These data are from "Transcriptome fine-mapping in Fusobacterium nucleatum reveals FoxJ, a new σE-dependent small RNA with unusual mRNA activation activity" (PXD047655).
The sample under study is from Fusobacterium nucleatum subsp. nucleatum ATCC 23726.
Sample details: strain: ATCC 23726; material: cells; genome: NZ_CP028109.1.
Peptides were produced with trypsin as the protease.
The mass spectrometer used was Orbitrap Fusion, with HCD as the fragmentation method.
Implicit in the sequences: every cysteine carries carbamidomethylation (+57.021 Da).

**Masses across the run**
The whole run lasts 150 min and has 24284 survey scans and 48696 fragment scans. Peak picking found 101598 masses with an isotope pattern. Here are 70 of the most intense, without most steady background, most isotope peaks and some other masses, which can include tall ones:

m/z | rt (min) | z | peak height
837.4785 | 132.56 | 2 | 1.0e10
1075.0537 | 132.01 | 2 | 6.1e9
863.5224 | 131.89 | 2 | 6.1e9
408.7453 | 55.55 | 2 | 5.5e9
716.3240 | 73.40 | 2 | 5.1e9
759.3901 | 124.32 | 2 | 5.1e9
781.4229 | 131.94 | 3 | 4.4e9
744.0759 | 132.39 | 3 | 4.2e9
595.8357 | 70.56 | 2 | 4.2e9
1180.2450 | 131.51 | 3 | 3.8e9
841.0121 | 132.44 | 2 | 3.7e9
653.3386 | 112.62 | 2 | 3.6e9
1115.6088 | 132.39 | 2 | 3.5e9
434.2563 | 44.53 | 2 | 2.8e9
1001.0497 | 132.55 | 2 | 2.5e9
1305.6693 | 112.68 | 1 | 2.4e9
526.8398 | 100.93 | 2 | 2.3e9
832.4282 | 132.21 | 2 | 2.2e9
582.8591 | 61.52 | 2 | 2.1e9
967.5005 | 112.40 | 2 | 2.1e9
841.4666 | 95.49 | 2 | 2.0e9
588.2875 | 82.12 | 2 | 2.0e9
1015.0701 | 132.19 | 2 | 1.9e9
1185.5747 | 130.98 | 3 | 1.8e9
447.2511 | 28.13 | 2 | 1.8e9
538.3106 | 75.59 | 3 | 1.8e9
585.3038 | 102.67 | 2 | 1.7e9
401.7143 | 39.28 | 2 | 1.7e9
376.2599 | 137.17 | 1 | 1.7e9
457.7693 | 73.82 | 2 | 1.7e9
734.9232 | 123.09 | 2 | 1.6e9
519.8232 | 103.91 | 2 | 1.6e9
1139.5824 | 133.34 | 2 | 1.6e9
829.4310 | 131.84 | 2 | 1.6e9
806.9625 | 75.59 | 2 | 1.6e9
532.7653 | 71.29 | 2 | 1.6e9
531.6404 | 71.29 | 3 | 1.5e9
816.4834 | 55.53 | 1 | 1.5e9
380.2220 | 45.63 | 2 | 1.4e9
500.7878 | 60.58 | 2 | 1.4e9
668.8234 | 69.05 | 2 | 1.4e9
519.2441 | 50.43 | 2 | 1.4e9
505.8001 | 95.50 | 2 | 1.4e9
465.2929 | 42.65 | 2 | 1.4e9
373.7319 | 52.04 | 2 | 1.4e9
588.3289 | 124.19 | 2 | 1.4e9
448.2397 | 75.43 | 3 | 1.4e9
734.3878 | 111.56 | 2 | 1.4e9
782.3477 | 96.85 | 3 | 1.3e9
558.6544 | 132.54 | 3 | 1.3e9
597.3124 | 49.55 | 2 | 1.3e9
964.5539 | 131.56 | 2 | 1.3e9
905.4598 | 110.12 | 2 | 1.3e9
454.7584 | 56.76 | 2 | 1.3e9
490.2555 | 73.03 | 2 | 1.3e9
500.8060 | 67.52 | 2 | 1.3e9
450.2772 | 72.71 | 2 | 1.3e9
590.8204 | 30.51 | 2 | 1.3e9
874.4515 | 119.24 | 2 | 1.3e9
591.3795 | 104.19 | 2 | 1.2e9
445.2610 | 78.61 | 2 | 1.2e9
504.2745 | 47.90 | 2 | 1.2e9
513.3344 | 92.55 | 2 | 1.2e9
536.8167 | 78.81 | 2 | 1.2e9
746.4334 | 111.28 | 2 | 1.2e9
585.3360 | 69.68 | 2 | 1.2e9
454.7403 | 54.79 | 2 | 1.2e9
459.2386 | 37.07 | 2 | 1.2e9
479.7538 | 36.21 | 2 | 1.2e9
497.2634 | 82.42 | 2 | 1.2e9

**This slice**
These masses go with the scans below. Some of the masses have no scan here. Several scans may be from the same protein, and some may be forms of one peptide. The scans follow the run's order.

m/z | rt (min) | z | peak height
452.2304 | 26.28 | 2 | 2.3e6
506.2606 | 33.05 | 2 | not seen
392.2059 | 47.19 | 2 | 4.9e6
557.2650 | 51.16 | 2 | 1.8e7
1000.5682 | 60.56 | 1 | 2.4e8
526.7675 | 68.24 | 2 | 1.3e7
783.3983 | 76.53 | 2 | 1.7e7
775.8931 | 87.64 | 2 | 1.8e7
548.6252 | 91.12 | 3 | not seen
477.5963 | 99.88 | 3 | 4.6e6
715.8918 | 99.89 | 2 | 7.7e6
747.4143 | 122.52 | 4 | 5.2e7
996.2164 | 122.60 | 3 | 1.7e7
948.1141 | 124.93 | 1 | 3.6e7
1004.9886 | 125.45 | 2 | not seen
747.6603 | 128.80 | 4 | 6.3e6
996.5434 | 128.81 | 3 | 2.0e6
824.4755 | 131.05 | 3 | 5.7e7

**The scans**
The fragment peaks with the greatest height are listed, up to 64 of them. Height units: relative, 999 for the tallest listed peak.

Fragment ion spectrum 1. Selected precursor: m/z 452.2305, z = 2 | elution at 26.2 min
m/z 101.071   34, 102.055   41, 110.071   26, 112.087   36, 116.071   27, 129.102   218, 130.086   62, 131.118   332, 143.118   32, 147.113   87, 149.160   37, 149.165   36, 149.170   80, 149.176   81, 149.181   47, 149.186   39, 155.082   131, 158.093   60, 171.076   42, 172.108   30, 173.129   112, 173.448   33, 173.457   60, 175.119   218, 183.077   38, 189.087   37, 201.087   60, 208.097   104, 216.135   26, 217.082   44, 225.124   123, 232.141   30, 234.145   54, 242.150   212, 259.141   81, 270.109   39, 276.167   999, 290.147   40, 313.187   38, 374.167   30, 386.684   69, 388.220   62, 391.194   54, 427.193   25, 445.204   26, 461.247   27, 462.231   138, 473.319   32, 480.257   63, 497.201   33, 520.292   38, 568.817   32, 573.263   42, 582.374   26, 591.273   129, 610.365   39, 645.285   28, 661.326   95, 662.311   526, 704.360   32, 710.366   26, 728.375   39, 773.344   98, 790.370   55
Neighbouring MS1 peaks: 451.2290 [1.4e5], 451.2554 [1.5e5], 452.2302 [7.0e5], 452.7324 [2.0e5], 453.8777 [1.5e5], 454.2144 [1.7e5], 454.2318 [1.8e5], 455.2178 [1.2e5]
Interpreted peaks: 101.071 imm Q, 102.055 imm E, 112.087 imm R-NH3, 158.093 y1-NH3, 175.119 y1, 183.077 internal AE-H2O, 189.087 internal N[+0.9840]T-CO, 201.087 internal AE, 217.082 internal N[+0.9840]T, 225.124 b2-NH3, 242.150 b2, 259.141 y2-NH3, 276.167 y2, 313.187 b3, 374.167 y3-NH3, 386.684 y7-H2O^2, 391.194 y3, 445.204 y4-NH3, 462.231 y4, 573.263 y5-H2O, 591.273 y5, 645.285 y6-NH3, 662.311 y6, 773.344 y7-NH3, 790.370 y7
Sequence: LQAEAN[+0.9840]TR
Est. probability: 99%
Protein: Adhesion protein FadA (fadA2, D5RDZ5)

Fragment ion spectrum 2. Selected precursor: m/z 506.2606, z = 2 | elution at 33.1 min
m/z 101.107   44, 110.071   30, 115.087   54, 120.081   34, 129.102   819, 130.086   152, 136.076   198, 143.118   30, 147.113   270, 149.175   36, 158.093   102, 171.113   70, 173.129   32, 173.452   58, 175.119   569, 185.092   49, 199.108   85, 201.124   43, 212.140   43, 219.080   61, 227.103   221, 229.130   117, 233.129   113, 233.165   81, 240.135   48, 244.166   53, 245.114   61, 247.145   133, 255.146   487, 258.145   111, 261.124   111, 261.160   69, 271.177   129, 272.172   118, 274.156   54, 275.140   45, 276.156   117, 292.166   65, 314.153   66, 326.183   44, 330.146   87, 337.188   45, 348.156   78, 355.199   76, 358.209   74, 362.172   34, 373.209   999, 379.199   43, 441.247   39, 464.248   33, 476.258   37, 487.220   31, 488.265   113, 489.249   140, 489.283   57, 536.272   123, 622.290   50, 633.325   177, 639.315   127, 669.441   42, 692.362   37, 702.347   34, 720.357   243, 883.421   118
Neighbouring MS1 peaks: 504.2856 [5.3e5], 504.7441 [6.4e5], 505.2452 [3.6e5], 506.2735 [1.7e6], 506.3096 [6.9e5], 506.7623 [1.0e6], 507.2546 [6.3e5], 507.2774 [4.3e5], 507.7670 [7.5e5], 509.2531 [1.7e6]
Interpreted peaks: 101.107 a1, 129.102 y1-H2O, 130.086 y1-NH3, 136.076 imm Y, 147.113 y1, 258.145 y2-H2O, 274.156 b2-H2O, 275.140 b2-NH3, 276.156 y2, 292.166 b2, 330.146 internal YSP-H2O, 348.156 internal YSP, 355.199 y3-H2O, 362.172 b3-NH3, 373.209 y3, 379.199 b3, 487.220 internal PYPE, 536.272 y4, 622.290 b5-NH3, 633.325 y5, 639.315 b5, 702.347 y6-H2O, 720.357 y6, 883.421 y7
Sequence: KYSPYPEK
Est. probability: 99%
Protein: Pyridoxal phosphate homeostasis protein (HMPREF0397_0206, D5RAH1)

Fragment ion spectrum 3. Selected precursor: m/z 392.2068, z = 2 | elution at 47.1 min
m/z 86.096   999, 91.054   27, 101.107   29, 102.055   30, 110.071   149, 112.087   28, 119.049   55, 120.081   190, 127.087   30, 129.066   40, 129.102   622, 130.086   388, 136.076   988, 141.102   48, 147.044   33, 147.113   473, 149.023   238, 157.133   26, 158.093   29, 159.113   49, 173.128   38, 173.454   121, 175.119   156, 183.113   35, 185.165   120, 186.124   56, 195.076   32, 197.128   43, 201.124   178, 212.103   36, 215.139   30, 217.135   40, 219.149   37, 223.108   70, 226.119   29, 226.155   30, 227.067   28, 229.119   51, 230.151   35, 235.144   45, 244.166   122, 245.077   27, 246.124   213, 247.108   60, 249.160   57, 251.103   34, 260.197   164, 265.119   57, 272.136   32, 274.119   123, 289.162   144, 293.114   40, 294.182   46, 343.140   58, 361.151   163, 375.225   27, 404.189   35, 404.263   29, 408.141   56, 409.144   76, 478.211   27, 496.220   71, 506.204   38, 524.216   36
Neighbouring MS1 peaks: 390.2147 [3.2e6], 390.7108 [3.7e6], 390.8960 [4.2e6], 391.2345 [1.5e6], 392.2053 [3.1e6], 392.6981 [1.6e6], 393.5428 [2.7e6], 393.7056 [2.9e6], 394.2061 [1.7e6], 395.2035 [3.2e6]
Interpreted peaks: nothing assigned
Sequence: no reliable match

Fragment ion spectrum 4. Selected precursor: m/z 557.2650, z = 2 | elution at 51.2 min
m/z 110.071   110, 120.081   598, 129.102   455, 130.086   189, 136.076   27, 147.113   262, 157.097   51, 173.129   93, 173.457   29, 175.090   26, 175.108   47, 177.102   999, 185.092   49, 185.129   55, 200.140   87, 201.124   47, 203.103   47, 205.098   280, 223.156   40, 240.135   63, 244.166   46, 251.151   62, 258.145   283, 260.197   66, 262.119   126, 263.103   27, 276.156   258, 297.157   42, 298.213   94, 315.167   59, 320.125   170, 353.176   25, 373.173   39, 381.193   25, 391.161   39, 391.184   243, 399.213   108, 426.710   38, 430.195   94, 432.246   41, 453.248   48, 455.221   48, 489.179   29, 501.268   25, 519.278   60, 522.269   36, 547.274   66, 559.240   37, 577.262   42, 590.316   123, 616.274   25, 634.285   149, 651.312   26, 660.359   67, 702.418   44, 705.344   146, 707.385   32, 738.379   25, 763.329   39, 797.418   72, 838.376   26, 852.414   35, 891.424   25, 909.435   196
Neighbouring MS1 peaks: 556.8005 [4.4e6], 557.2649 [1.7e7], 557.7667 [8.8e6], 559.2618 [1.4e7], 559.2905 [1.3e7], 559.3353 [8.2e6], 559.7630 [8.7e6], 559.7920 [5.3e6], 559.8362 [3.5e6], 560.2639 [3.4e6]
Interpreted peaks: 120.081 imm F, 129.102 y1-H2O, 130.086 y1-NH3, 147.113 y1, 177.102 a2, 200.140 internal AK, 205.098 b2, 258.145 y2-H2O, 262.119 b3, 263.103 internal FD, 276.156 y2, 315.167 internal DAK, 320.125 internal GFD, 353.176 y6^2, 373.173 y3-H2O, 391.161 internal GFDA, 391.184 y3, 426.710 y7^2, 430.195 internal DAKN[+0.9840], 455.221 y8^2, 501.268 y4-H2O, 519.278 y4, 590.316 y5, 705.344 y6, 838.376 b8, 852.414 y7, 891.424 y8-H2O, 909.435 y8
Sequence: GFGFDAKN[+0.9840]EK
Est. probability: 99%
Protein: Chaperonin GroEL (groEL, Q8R5X7)

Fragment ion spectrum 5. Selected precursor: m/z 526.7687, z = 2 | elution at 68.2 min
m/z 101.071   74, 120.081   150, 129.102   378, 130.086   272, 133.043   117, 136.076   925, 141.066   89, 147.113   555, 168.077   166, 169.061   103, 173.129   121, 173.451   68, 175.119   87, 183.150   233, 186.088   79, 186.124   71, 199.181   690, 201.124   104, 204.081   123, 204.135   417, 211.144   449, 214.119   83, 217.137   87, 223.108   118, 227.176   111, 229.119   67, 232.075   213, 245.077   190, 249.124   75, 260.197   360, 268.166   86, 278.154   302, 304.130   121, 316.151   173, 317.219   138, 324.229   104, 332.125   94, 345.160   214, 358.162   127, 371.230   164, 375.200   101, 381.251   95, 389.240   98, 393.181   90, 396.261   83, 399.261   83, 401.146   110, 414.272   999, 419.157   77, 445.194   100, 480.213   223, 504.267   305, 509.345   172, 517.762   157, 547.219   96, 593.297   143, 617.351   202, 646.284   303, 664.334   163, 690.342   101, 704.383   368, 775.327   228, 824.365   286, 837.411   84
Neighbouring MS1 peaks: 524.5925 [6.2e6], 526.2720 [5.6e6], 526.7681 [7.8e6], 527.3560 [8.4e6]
Interpreted peaks: 101.071 a1, 129.102 y1-H2O, 130.086 y1-NH3, 136.076 imm Y, 147.113 y1, 168.077 b2-H2O, 169.061 b2-NH3, 186.088 b2, 260.197 y2, 316.151 internal SLD, 332.125 b3-NH3, 358.162 internal LDE, 371.230 y3-H2O, 389.240 y3, 419.157 b4-NH3, 445.194 internal SLDE, 504.267 y4, 517.762 parent-H2O^2, 617.351 y5, 646.284 b6-H2O, 704.383 y6, 775.327 b7-H2O
Sequence: QGYSLDELK
Est. probability: 99%
Protein: Pyridoxal phosphate homeostasis protein (HMPREF0397_0206, D5RAH1)
Apparently also in the isolation window: IICALSDMK, charge 2, m/z 525.77; its peaks: 227.176 b2, 278.154 y2, 393.181 y3, 480.213 y4, 593.297 y5, 664.334 y6, 824.365 y7

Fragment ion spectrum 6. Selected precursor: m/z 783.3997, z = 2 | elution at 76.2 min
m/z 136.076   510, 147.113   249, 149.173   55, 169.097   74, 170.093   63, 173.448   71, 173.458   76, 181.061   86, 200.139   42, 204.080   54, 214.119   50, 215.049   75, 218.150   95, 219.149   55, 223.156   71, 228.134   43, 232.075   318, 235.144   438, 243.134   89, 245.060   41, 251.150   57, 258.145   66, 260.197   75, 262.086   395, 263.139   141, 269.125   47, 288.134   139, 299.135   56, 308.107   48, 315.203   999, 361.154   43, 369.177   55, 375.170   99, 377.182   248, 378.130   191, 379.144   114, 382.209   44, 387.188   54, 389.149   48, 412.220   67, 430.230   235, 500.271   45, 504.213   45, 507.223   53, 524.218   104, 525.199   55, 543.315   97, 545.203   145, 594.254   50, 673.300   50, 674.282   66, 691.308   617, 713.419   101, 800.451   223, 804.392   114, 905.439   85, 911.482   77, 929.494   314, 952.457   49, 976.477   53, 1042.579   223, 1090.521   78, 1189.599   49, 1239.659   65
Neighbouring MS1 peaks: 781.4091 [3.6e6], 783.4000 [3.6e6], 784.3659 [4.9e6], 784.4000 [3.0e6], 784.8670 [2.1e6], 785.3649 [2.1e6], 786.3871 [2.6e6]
Interpreted peaks: 136.076 imm Y, 147.113 y1, 169.097 internal PA, 200.139 y2-H2O, 214.119 internal VN, 218.150 y2, 235.144 a2, 243.134 internal IE, 258.145 internal SGI, 262.086 internal NM[+15.9949], 263.139 b2, 315.203 y3, 361.154 internal VNM[+15.9949], 375.170 internal NM[+15.9949]I, 377.182 b3, 387.188 internal IESG, 412.220 y4-H2O, 430.230 y4, 504.213 internal NM[+15.9949]IE, 524.218 b4, 543.315 y5, 713.419 y7, 800.451 y8, 911.482 y9-H2O, 929.494 y9, 1042.579 y10, 1239.659 y12-CH4SO
Sequence: YVNM[+15.9949]IESGIIDPAK
Est. probability: 99%
Protein: Chaperonin GroEL (groEL, Q8R5X7)
Apparently also in the isolation window: ACFVNATLPSNMDK, charge 2, m/z 784.37; its peaks: 232.075 b2, 379.144 b3, 507.223 y4, 594.254 y5, 691.308 y6, 804.392 y7, 905.439 y8, 976.477 y9, 1090.521 y10

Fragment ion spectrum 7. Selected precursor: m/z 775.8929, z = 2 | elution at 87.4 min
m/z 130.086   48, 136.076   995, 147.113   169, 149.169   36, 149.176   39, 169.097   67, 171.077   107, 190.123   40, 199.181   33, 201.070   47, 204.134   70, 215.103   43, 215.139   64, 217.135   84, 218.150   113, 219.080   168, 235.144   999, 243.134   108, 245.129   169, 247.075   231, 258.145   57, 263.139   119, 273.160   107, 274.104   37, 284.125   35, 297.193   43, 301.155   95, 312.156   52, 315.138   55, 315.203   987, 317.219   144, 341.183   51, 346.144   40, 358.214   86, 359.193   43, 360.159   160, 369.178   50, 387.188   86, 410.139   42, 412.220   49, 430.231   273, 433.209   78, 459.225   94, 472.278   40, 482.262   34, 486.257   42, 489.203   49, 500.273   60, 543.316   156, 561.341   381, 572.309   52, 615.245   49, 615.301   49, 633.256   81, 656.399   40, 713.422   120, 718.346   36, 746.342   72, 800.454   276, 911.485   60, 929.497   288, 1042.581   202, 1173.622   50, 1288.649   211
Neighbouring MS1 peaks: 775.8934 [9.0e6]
Relative to scan 6, the neutral mass is about 15.01 Da lighter. Recurring here: that scan's y2, y3, y4, y5, y7, y8, y9 and y10.
Interpreted peaks: 130.086 y1-NH3, 136.076 imm Y, 147.113 y1, 169.097 internal PA, 215.103 internal VN[+0.9840], 215.139 internal IE-CO, 218.150 y2, 219.080 internal N[+0.9840]M-CO, 235.144 a2, 243.134 internal IE, 245.129 b2-H2O, 247.075 internal N[+0.9840]M, 258.145 internal SGI, 263.139 b2, 274.104 internal ESG, 284.125 internal DPA, 297.193 y3-H2O, 315.203 y3, 346.144 internal VN[+0.9840]M, 360.159 b3-H2O, 387.188 internal IESG, 412.220 y4-H2O, 430.231 y4, 459.225 internal VN[+0.9840]MI, 489.203 internal N[+0.9840]MIE, 543.316 y5, 656.399 y6, 713.422 y7, 800.454 y8, 911.485 y9-H2O, 929.497 y9, 1042.581 y10, 1173.622 y11, 1288.649 y12
Sequence: YVN[+0.9840]MIESGIIDPAK
Est. probability: 99%
Protein: Chaperonin GroEL (groEL, Q8R5X7)

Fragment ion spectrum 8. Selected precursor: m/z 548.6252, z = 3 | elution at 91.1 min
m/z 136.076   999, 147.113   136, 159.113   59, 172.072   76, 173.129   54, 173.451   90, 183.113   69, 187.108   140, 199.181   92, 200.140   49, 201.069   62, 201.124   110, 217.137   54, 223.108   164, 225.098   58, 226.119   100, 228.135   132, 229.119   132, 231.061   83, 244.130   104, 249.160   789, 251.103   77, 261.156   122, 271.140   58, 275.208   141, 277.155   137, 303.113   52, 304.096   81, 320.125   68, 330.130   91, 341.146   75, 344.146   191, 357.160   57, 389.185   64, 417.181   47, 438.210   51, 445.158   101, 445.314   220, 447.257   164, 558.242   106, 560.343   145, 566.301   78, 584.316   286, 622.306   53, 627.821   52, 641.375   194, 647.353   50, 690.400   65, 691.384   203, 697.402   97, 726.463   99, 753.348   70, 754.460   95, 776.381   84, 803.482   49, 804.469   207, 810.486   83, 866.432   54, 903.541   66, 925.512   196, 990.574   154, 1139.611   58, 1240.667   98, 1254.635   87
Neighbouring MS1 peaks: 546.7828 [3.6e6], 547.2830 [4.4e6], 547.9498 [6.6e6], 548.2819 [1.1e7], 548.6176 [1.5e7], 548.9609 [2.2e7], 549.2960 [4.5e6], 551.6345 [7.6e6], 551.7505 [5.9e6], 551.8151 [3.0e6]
Interpreted peaks: 136.076 imm Y, 147.113 y1, 159.113 internal SV-CO, 187.108 internal SV, 201.124 internal ID-CO, 225.098 internal HS, 229.119 internal ID, 231.061 internal DD, 244.130 y2-NH3, 249.160 a2, 261.156 y2, 277.155 b2, 330.130 internal DDV, 344.146 internal IDD, 438.210 internal HSVN, 445.158 internal DDVD, 447.257 y4, 566.301 y5-H2O, 584.316 y5, 627.821 y11^2, 697.402 y6, 810.486 y7, 925.512 y8, 1139.611 y10, 1254.635 y11
Sequence: YIIDDVDLIHSVNK
Est. probability: 99%
Protein: Pyridoxal phosphate homeostasis protein (HMPREF0397_0206, D5RAH1)

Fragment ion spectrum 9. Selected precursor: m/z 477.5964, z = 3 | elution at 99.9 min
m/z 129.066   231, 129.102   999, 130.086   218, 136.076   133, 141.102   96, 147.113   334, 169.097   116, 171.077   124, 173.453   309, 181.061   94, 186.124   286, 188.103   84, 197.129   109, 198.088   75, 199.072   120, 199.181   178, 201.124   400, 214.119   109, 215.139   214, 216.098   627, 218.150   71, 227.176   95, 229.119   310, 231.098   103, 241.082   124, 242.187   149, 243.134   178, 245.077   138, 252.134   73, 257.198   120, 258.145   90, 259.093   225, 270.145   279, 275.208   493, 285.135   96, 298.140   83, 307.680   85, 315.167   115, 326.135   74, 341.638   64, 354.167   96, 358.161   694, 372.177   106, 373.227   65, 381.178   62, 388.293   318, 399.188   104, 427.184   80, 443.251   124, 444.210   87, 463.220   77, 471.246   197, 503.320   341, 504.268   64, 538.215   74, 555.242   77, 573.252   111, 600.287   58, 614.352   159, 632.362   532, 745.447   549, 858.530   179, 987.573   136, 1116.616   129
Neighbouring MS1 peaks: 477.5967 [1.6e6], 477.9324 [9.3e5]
Interpreted peaks: 129.102 y1-H2O, 130.086 y1-NH3, 147.113 y1, 186.124 internal NV-CO, 188.103 a2, 198.088 b2-H2O, 199.072 b2-NH3, 199.181 internal IL-CO, 201.124 internal VE-CO, 214.119 internal NV, 215.139 internal EI-CO, 216.098 b2, 227.176 internal IL, 229.119 internal VE, 231.098 internal EE-CO, 241.082 internal EE-H2O, 242.187 internal IK, 243.134 internal EI, 245.077 internal ED, 257.198 y2-H2O, 259.093 internal EE, 275.208 y2, 298.140 b3-NH3, 307.680 y5-H2O^2, 315.167 b3, 354.167 internal EEI-H2O, 358.161 internal VEE, 372.177 internal EEI, 373.227 y6^2, 388.293 y3, 427.184 b4-NH3, 444.210 b4, 471.246 internal VEEI, 503.320 y4, 555.242 b5-H2O, 573.252 b5, 614.352 y5-H2O, 632.362 y5, 745.447 y6, 858.530 y7, 987.573 y8, 1116.616 y9
Sequence: TNVEEILEDIKK
Est. probability: 99%
Protein: Pyridoxal phosphate homeostasis protein (HMPREF0397_0206, D5RAH1)

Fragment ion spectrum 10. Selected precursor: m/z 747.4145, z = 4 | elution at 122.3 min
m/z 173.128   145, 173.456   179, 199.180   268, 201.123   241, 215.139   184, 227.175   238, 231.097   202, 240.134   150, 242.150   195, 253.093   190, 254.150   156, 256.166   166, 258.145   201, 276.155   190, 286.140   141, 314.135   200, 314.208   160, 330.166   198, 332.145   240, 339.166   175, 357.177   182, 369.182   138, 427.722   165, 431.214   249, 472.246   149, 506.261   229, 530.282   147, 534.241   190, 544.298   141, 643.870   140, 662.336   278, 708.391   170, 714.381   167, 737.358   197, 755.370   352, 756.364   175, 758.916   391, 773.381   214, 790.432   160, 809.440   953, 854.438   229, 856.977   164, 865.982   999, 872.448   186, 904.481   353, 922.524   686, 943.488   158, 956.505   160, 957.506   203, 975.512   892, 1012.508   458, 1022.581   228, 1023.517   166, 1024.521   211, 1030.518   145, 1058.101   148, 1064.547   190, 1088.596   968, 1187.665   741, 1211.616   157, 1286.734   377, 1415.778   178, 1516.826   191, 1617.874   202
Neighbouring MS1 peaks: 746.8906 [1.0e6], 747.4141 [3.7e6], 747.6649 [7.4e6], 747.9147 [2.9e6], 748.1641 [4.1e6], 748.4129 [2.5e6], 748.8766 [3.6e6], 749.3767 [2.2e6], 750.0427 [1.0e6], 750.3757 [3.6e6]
Interpreted peaks: 173.128 internal SL-CO, 199.180 internal LL-CO, 201.123 internal SL, 215.139 internal LT, 227.175 internal LL, 231.097 internal TE, 242.150 internal IQ, 256.166 b3, 258.145 y2-H2O, 276.155 y2, 314.135 internal TTE-H2O, 314.208 internal SLL, 330.166 internal TEV, 332.145 internal TTE, 431.214 internal TTEV, 534.241 y4, 643.870 y11^2, 662.336 y5, 708.391 y12^2, 755.370 b8-H2O, 758.916 y13^2, 773.381 b8, 790.432 y6, 809.440 y14^2, 854.438 b9-H2O, 856.977 y15-H2O^2, 865.982 y15^2, 872.448 b9, 904.481 y7, 922.524 y16^2, 943.488 b10, 957.506 y8-H2O, 975.512 y8, 1012.508 b11-H2O, 1022.581 y18^2, 1030.518 b11, 1058.101 y19^2, 1088.596 y9, 1187.665 y10, 1286.734 y11, 1415.778 y12, 1516.826 y13, 1617.874 y14
Sequence: AAIQNSTSVASLLLTTEVVIANKKEEEK
Est. probability: 99%
Protein: Chaperonin GroEL (groEL, Q8R5X7)

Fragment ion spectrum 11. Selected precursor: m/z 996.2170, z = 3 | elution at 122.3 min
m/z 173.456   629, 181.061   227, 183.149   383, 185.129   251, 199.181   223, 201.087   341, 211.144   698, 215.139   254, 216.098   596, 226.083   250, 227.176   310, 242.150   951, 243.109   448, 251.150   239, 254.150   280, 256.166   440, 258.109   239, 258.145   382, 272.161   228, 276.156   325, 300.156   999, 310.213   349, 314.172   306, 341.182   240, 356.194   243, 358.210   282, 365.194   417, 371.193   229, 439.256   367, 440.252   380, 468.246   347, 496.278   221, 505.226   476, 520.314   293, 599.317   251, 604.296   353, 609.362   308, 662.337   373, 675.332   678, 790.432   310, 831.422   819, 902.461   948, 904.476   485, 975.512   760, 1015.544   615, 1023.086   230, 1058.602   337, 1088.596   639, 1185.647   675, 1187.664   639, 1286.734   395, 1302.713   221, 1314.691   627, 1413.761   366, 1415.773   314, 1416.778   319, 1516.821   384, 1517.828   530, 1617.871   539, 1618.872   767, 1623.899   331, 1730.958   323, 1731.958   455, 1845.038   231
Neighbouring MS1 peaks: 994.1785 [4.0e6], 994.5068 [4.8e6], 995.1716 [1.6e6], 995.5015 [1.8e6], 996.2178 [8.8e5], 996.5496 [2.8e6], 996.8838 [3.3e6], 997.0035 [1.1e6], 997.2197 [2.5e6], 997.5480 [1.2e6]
Same neutral mass as scan 10, in a different charge state and at about the same time. Shared peaks include scan 10's y7, y8, y9, y10, y11, y12, y13 and y14.
Interpreted peaks: 254.150 internal ASL-H2O, 256.166 b3, 258.145 y2-H2O, 272.161 internal ASL, 276.156 y2, 356.194 internal IQN, 662.337 y5, 790.432 y6, 904.476 y7, 975.512 y8, 1088.596 y9, 1187.664 y10, 1286.734 y11, 1415.773 y12, 1416.778 y12 13C, 1516.821 y13, 1517.828 y13 13C, 1617.871 y14, 1618.872 y14 13C, 1730.958 y15, 1731.958 y15 13C
Sequence: AAIQNSTSVASLLLTTEVVIANKKEEEK
Est. probability: 90%
Protein: Chaperonin GroEL (groEL, Q8R5X7)

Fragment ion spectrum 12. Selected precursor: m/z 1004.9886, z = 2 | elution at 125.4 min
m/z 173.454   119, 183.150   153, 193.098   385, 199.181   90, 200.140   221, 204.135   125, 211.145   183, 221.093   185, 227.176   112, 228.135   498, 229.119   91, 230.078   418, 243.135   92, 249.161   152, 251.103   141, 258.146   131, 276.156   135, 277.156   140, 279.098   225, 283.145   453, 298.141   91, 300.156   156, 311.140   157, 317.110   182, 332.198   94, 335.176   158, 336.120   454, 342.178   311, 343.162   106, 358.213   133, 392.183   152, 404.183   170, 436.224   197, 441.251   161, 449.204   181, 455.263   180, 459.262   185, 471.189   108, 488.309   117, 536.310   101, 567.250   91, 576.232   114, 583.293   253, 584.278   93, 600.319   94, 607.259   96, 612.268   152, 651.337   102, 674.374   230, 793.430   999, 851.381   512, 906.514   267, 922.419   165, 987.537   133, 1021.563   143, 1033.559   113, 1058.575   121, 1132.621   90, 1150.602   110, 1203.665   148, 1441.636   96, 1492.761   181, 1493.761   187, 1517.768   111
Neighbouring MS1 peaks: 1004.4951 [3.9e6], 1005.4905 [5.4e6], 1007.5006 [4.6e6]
Interpreted peaks: 200.140 a2, 228.135 b2, 258.146 y2-H2O, 276.156 y2, 342.178 b3, 455.263 b4, 607.259 y5, 851.381 y7, 922.419 y8, 1441.636 y13
Sequence: NLNIIGVMTMAPFTDDEK
Est. probability: 90%
Protein: Pyridoxal phosphate homeostasis protein (HMPREF0397_0206, D5RAH1)

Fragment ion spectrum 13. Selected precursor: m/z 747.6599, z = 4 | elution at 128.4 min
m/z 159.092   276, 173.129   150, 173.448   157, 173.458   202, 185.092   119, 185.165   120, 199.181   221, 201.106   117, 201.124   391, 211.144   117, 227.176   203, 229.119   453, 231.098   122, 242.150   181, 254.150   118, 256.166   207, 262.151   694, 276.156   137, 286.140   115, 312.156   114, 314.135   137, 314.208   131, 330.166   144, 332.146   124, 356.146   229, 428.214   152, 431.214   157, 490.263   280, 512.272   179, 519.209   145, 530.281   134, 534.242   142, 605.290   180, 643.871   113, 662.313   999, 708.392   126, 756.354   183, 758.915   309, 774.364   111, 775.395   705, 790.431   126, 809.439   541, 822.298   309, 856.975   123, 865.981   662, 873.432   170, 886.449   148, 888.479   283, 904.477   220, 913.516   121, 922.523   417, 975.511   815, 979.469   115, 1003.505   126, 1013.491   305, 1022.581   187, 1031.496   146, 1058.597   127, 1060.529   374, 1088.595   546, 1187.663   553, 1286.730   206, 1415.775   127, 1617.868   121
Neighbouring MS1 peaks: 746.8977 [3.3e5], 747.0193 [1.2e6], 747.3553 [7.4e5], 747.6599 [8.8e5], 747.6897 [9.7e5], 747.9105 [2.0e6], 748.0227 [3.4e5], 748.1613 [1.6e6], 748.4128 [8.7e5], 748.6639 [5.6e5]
Against scan 11, the neutral mass is about 0.98 Da heavier. Recurring here: that scan's y6, y7, y8, y9, y10, y11, y12 and y14.
Interpreted peaks: 173.129 internal SL-CO, 199.181 internal LL-CO, 201.124 internal SL, 227.176 internal LL, 229.119 internal EV, 231.098 internal TE, 242.150 internal IQ, 256.166 b3, 276.156 y2, 312.156 internal TEV-H2O, 314.135 internal TTE-H2O, 314.208 internal SLL, 330.166 internal TEV, 332.146 internal TTE, 428.214 internal AIQN[+0.9840], 431.214 internal TTEV, 534.242 y4, 643.871 y11^2, 708.392 y12^2, 756.354 b8-H2O, 758.915 y13^2, 774.364 b8, 790.431 y6, 809.439 y14^2, 856.975 y15-H2O^2, 865.981 y15^2, 873.432 b9, 904.477 y7, 913.516 y16-H2O^2, 922.523 y16^2, 975.511 y8, 1003.505 a11, 1013.491 b11-H2O, 1022.581 y18^2, 1031.496 b11, 1088.595 y9, 1187.663 y10, 1286.730 y11, 1415.775 y12, 1617.868 y14
Sequence: AAIQN[+0.9840]STSVASLLLTTEVVIANKKEEEK
Est. probability: 85%
Competing matches: AAIQ[+0.9840]NSTSVASLLLTTEVVIANKKEEEK (5%)
The site of the modification is ambiguous.
Protein: Chaperonin GroEL (groEL, Q8R5X7)

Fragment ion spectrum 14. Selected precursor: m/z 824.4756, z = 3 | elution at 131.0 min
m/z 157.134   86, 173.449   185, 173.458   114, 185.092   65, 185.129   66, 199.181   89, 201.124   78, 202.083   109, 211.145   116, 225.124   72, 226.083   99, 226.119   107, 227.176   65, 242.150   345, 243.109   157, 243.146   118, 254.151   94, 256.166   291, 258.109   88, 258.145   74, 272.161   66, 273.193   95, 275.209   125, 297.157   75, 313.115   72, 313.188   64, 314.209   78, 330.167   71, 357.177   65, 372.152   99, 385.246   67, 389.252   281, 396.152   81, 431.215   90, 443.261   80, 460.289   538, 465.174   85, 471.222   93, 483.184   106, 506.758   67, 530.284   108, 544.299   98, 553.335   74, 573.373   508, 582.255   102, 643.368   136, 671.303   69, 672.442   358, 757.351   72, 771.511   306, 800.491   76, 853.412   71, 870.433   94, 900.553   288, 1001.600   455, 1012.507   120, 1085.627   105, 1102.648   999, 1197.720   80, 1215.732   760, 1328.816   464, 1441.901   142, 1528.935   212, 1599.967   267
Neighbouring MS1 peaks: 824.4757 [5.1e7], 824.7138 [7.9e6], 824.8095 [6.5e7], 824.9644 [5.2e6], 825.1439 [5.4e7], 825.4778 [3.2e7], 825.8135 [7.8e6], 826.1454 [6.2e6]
Against scan 10, this peptide measures about 515.22 Da lighter. Recurring here: that scan's b3. Moved by the same mass: that scan's y6 to 275.209 (y2 here), y7 to 389.252 (y3 here), y8 to 460.289 (y4 here), y9 to 573.373 (y5 here), y10 to 672.442 (y6 here).
Interpreted peaks: 157.134 internal AI-CO, 185.129 internal AI, 199.181 internal LL-CO, 201.124 internal SL, 202.083 internal NS, 227.176 internal LL, 242.150 internal IQ, 243.109 internal QN, 243.146 internal NK, 254.151 internal ASL-H2O, 256.166 b3, 258.145 internal SVA, 272.161 internal ASL, 275.209 y2, 313.188 internal AIQ, 314.209 internal SLL, 330.167 internal TEV, 385.246 internal ASLL, 389.252 y3, 431.215 internal TTEV, 443.261 y4-NH3, 460.289 y4, 573.373 y5, 672.442 y6, 771.511 y7, 800.491 y15^2, 900.553 y8, 1001.600 y9, 1012.507 b11-H2O, 1085.627 y10-NH3, 1102.648 y10, 1197.720 y11-H2O, 1215.732 y11, 1328.816 y12, 1441.901 y13, 1528.935 y14, 1599.967 y15
Sequence: AAIQNSTSVASLLLTTEVVIANKK
Est. probability: 99%
Protein: Chaperonin GroEL (groEL, Q8R5X7)

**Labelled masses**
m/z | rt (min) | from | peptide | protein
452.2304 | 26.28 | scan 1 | LQAEAN[+0.9840]TR | fadA2
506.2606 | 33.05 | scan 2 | KYSPYPEK | Pyridoxal phosphate homeostasis protein (D5RAH1)
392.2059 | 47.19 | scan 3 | unknown | -
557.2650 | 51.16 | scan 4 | GFGFDAKN[+0.9840]EK | groEL
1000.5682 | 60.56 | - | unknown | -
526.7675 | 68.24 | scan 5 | QGYSLDELK | Pyridoxal phosphate homeostasis protein (D5RAH1)
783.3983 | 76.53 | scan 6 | YVNM[+15.9949]IESGIIDPAK | groEL
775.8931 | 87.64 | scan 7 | YVN[+0.9840]MIESGIIDPAK | groEL
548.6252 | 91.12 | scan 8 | YIIDDVDLIHSVNK | Pyridoxal phosphate homeostasis protein (D5RAH1)
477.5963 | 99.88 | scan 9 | TNVEEILEDIKK | Pyridoxal phosphate homeostasis protein (D5RAH1)
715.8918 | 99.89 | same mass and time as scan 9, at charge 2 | TNVEEILEDIKK | Pyridoxal phosphate homeostasis protein (D5RAH1)
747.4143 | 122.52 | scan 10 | AAIQNSTSVASLLLTTEVVIANKKEEEK | groEL
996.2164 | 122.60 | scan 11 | AAIQNSTSVASLLLTTEVVIANKKEEEK | groEL
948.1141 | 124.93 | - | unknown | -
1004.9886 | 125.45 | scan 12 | NLNIIGVMTMAPFTDDEK | Pyridoxal phosphate homeostasis protein (D5RAH1)
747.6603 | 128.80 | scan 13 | AAIQN[+0.9840]STSVASLLLTTEVVIANKKEEEK (site uncertain) | groEL
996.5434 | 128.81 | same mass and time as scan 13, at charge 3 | AAIQN[+0.9840]STSVASLLLTTEVVIANKKEEEK (site uncertain) | groEL
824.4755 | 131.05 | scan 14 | AAIQNSTSVASLLLTTEVVIANKK | groEL

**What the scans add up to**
- Scans 2, 5, 8, 9 and 12: 5 peptides of Pyridoxal phosphate homeostasis protein (HMPREF0397_0206, D5RAH1). These scans cover residues 5-23, 86-99, 132-140 and 151-168 of its 223 residues.
- Scans 4, 6, 7, 10, 11, 13 and 14: 4 peptides of Chaperonin GroEL (groEL, Q8R5X7). These scans cover residues 472-495 and 499-526 of its 539 residues.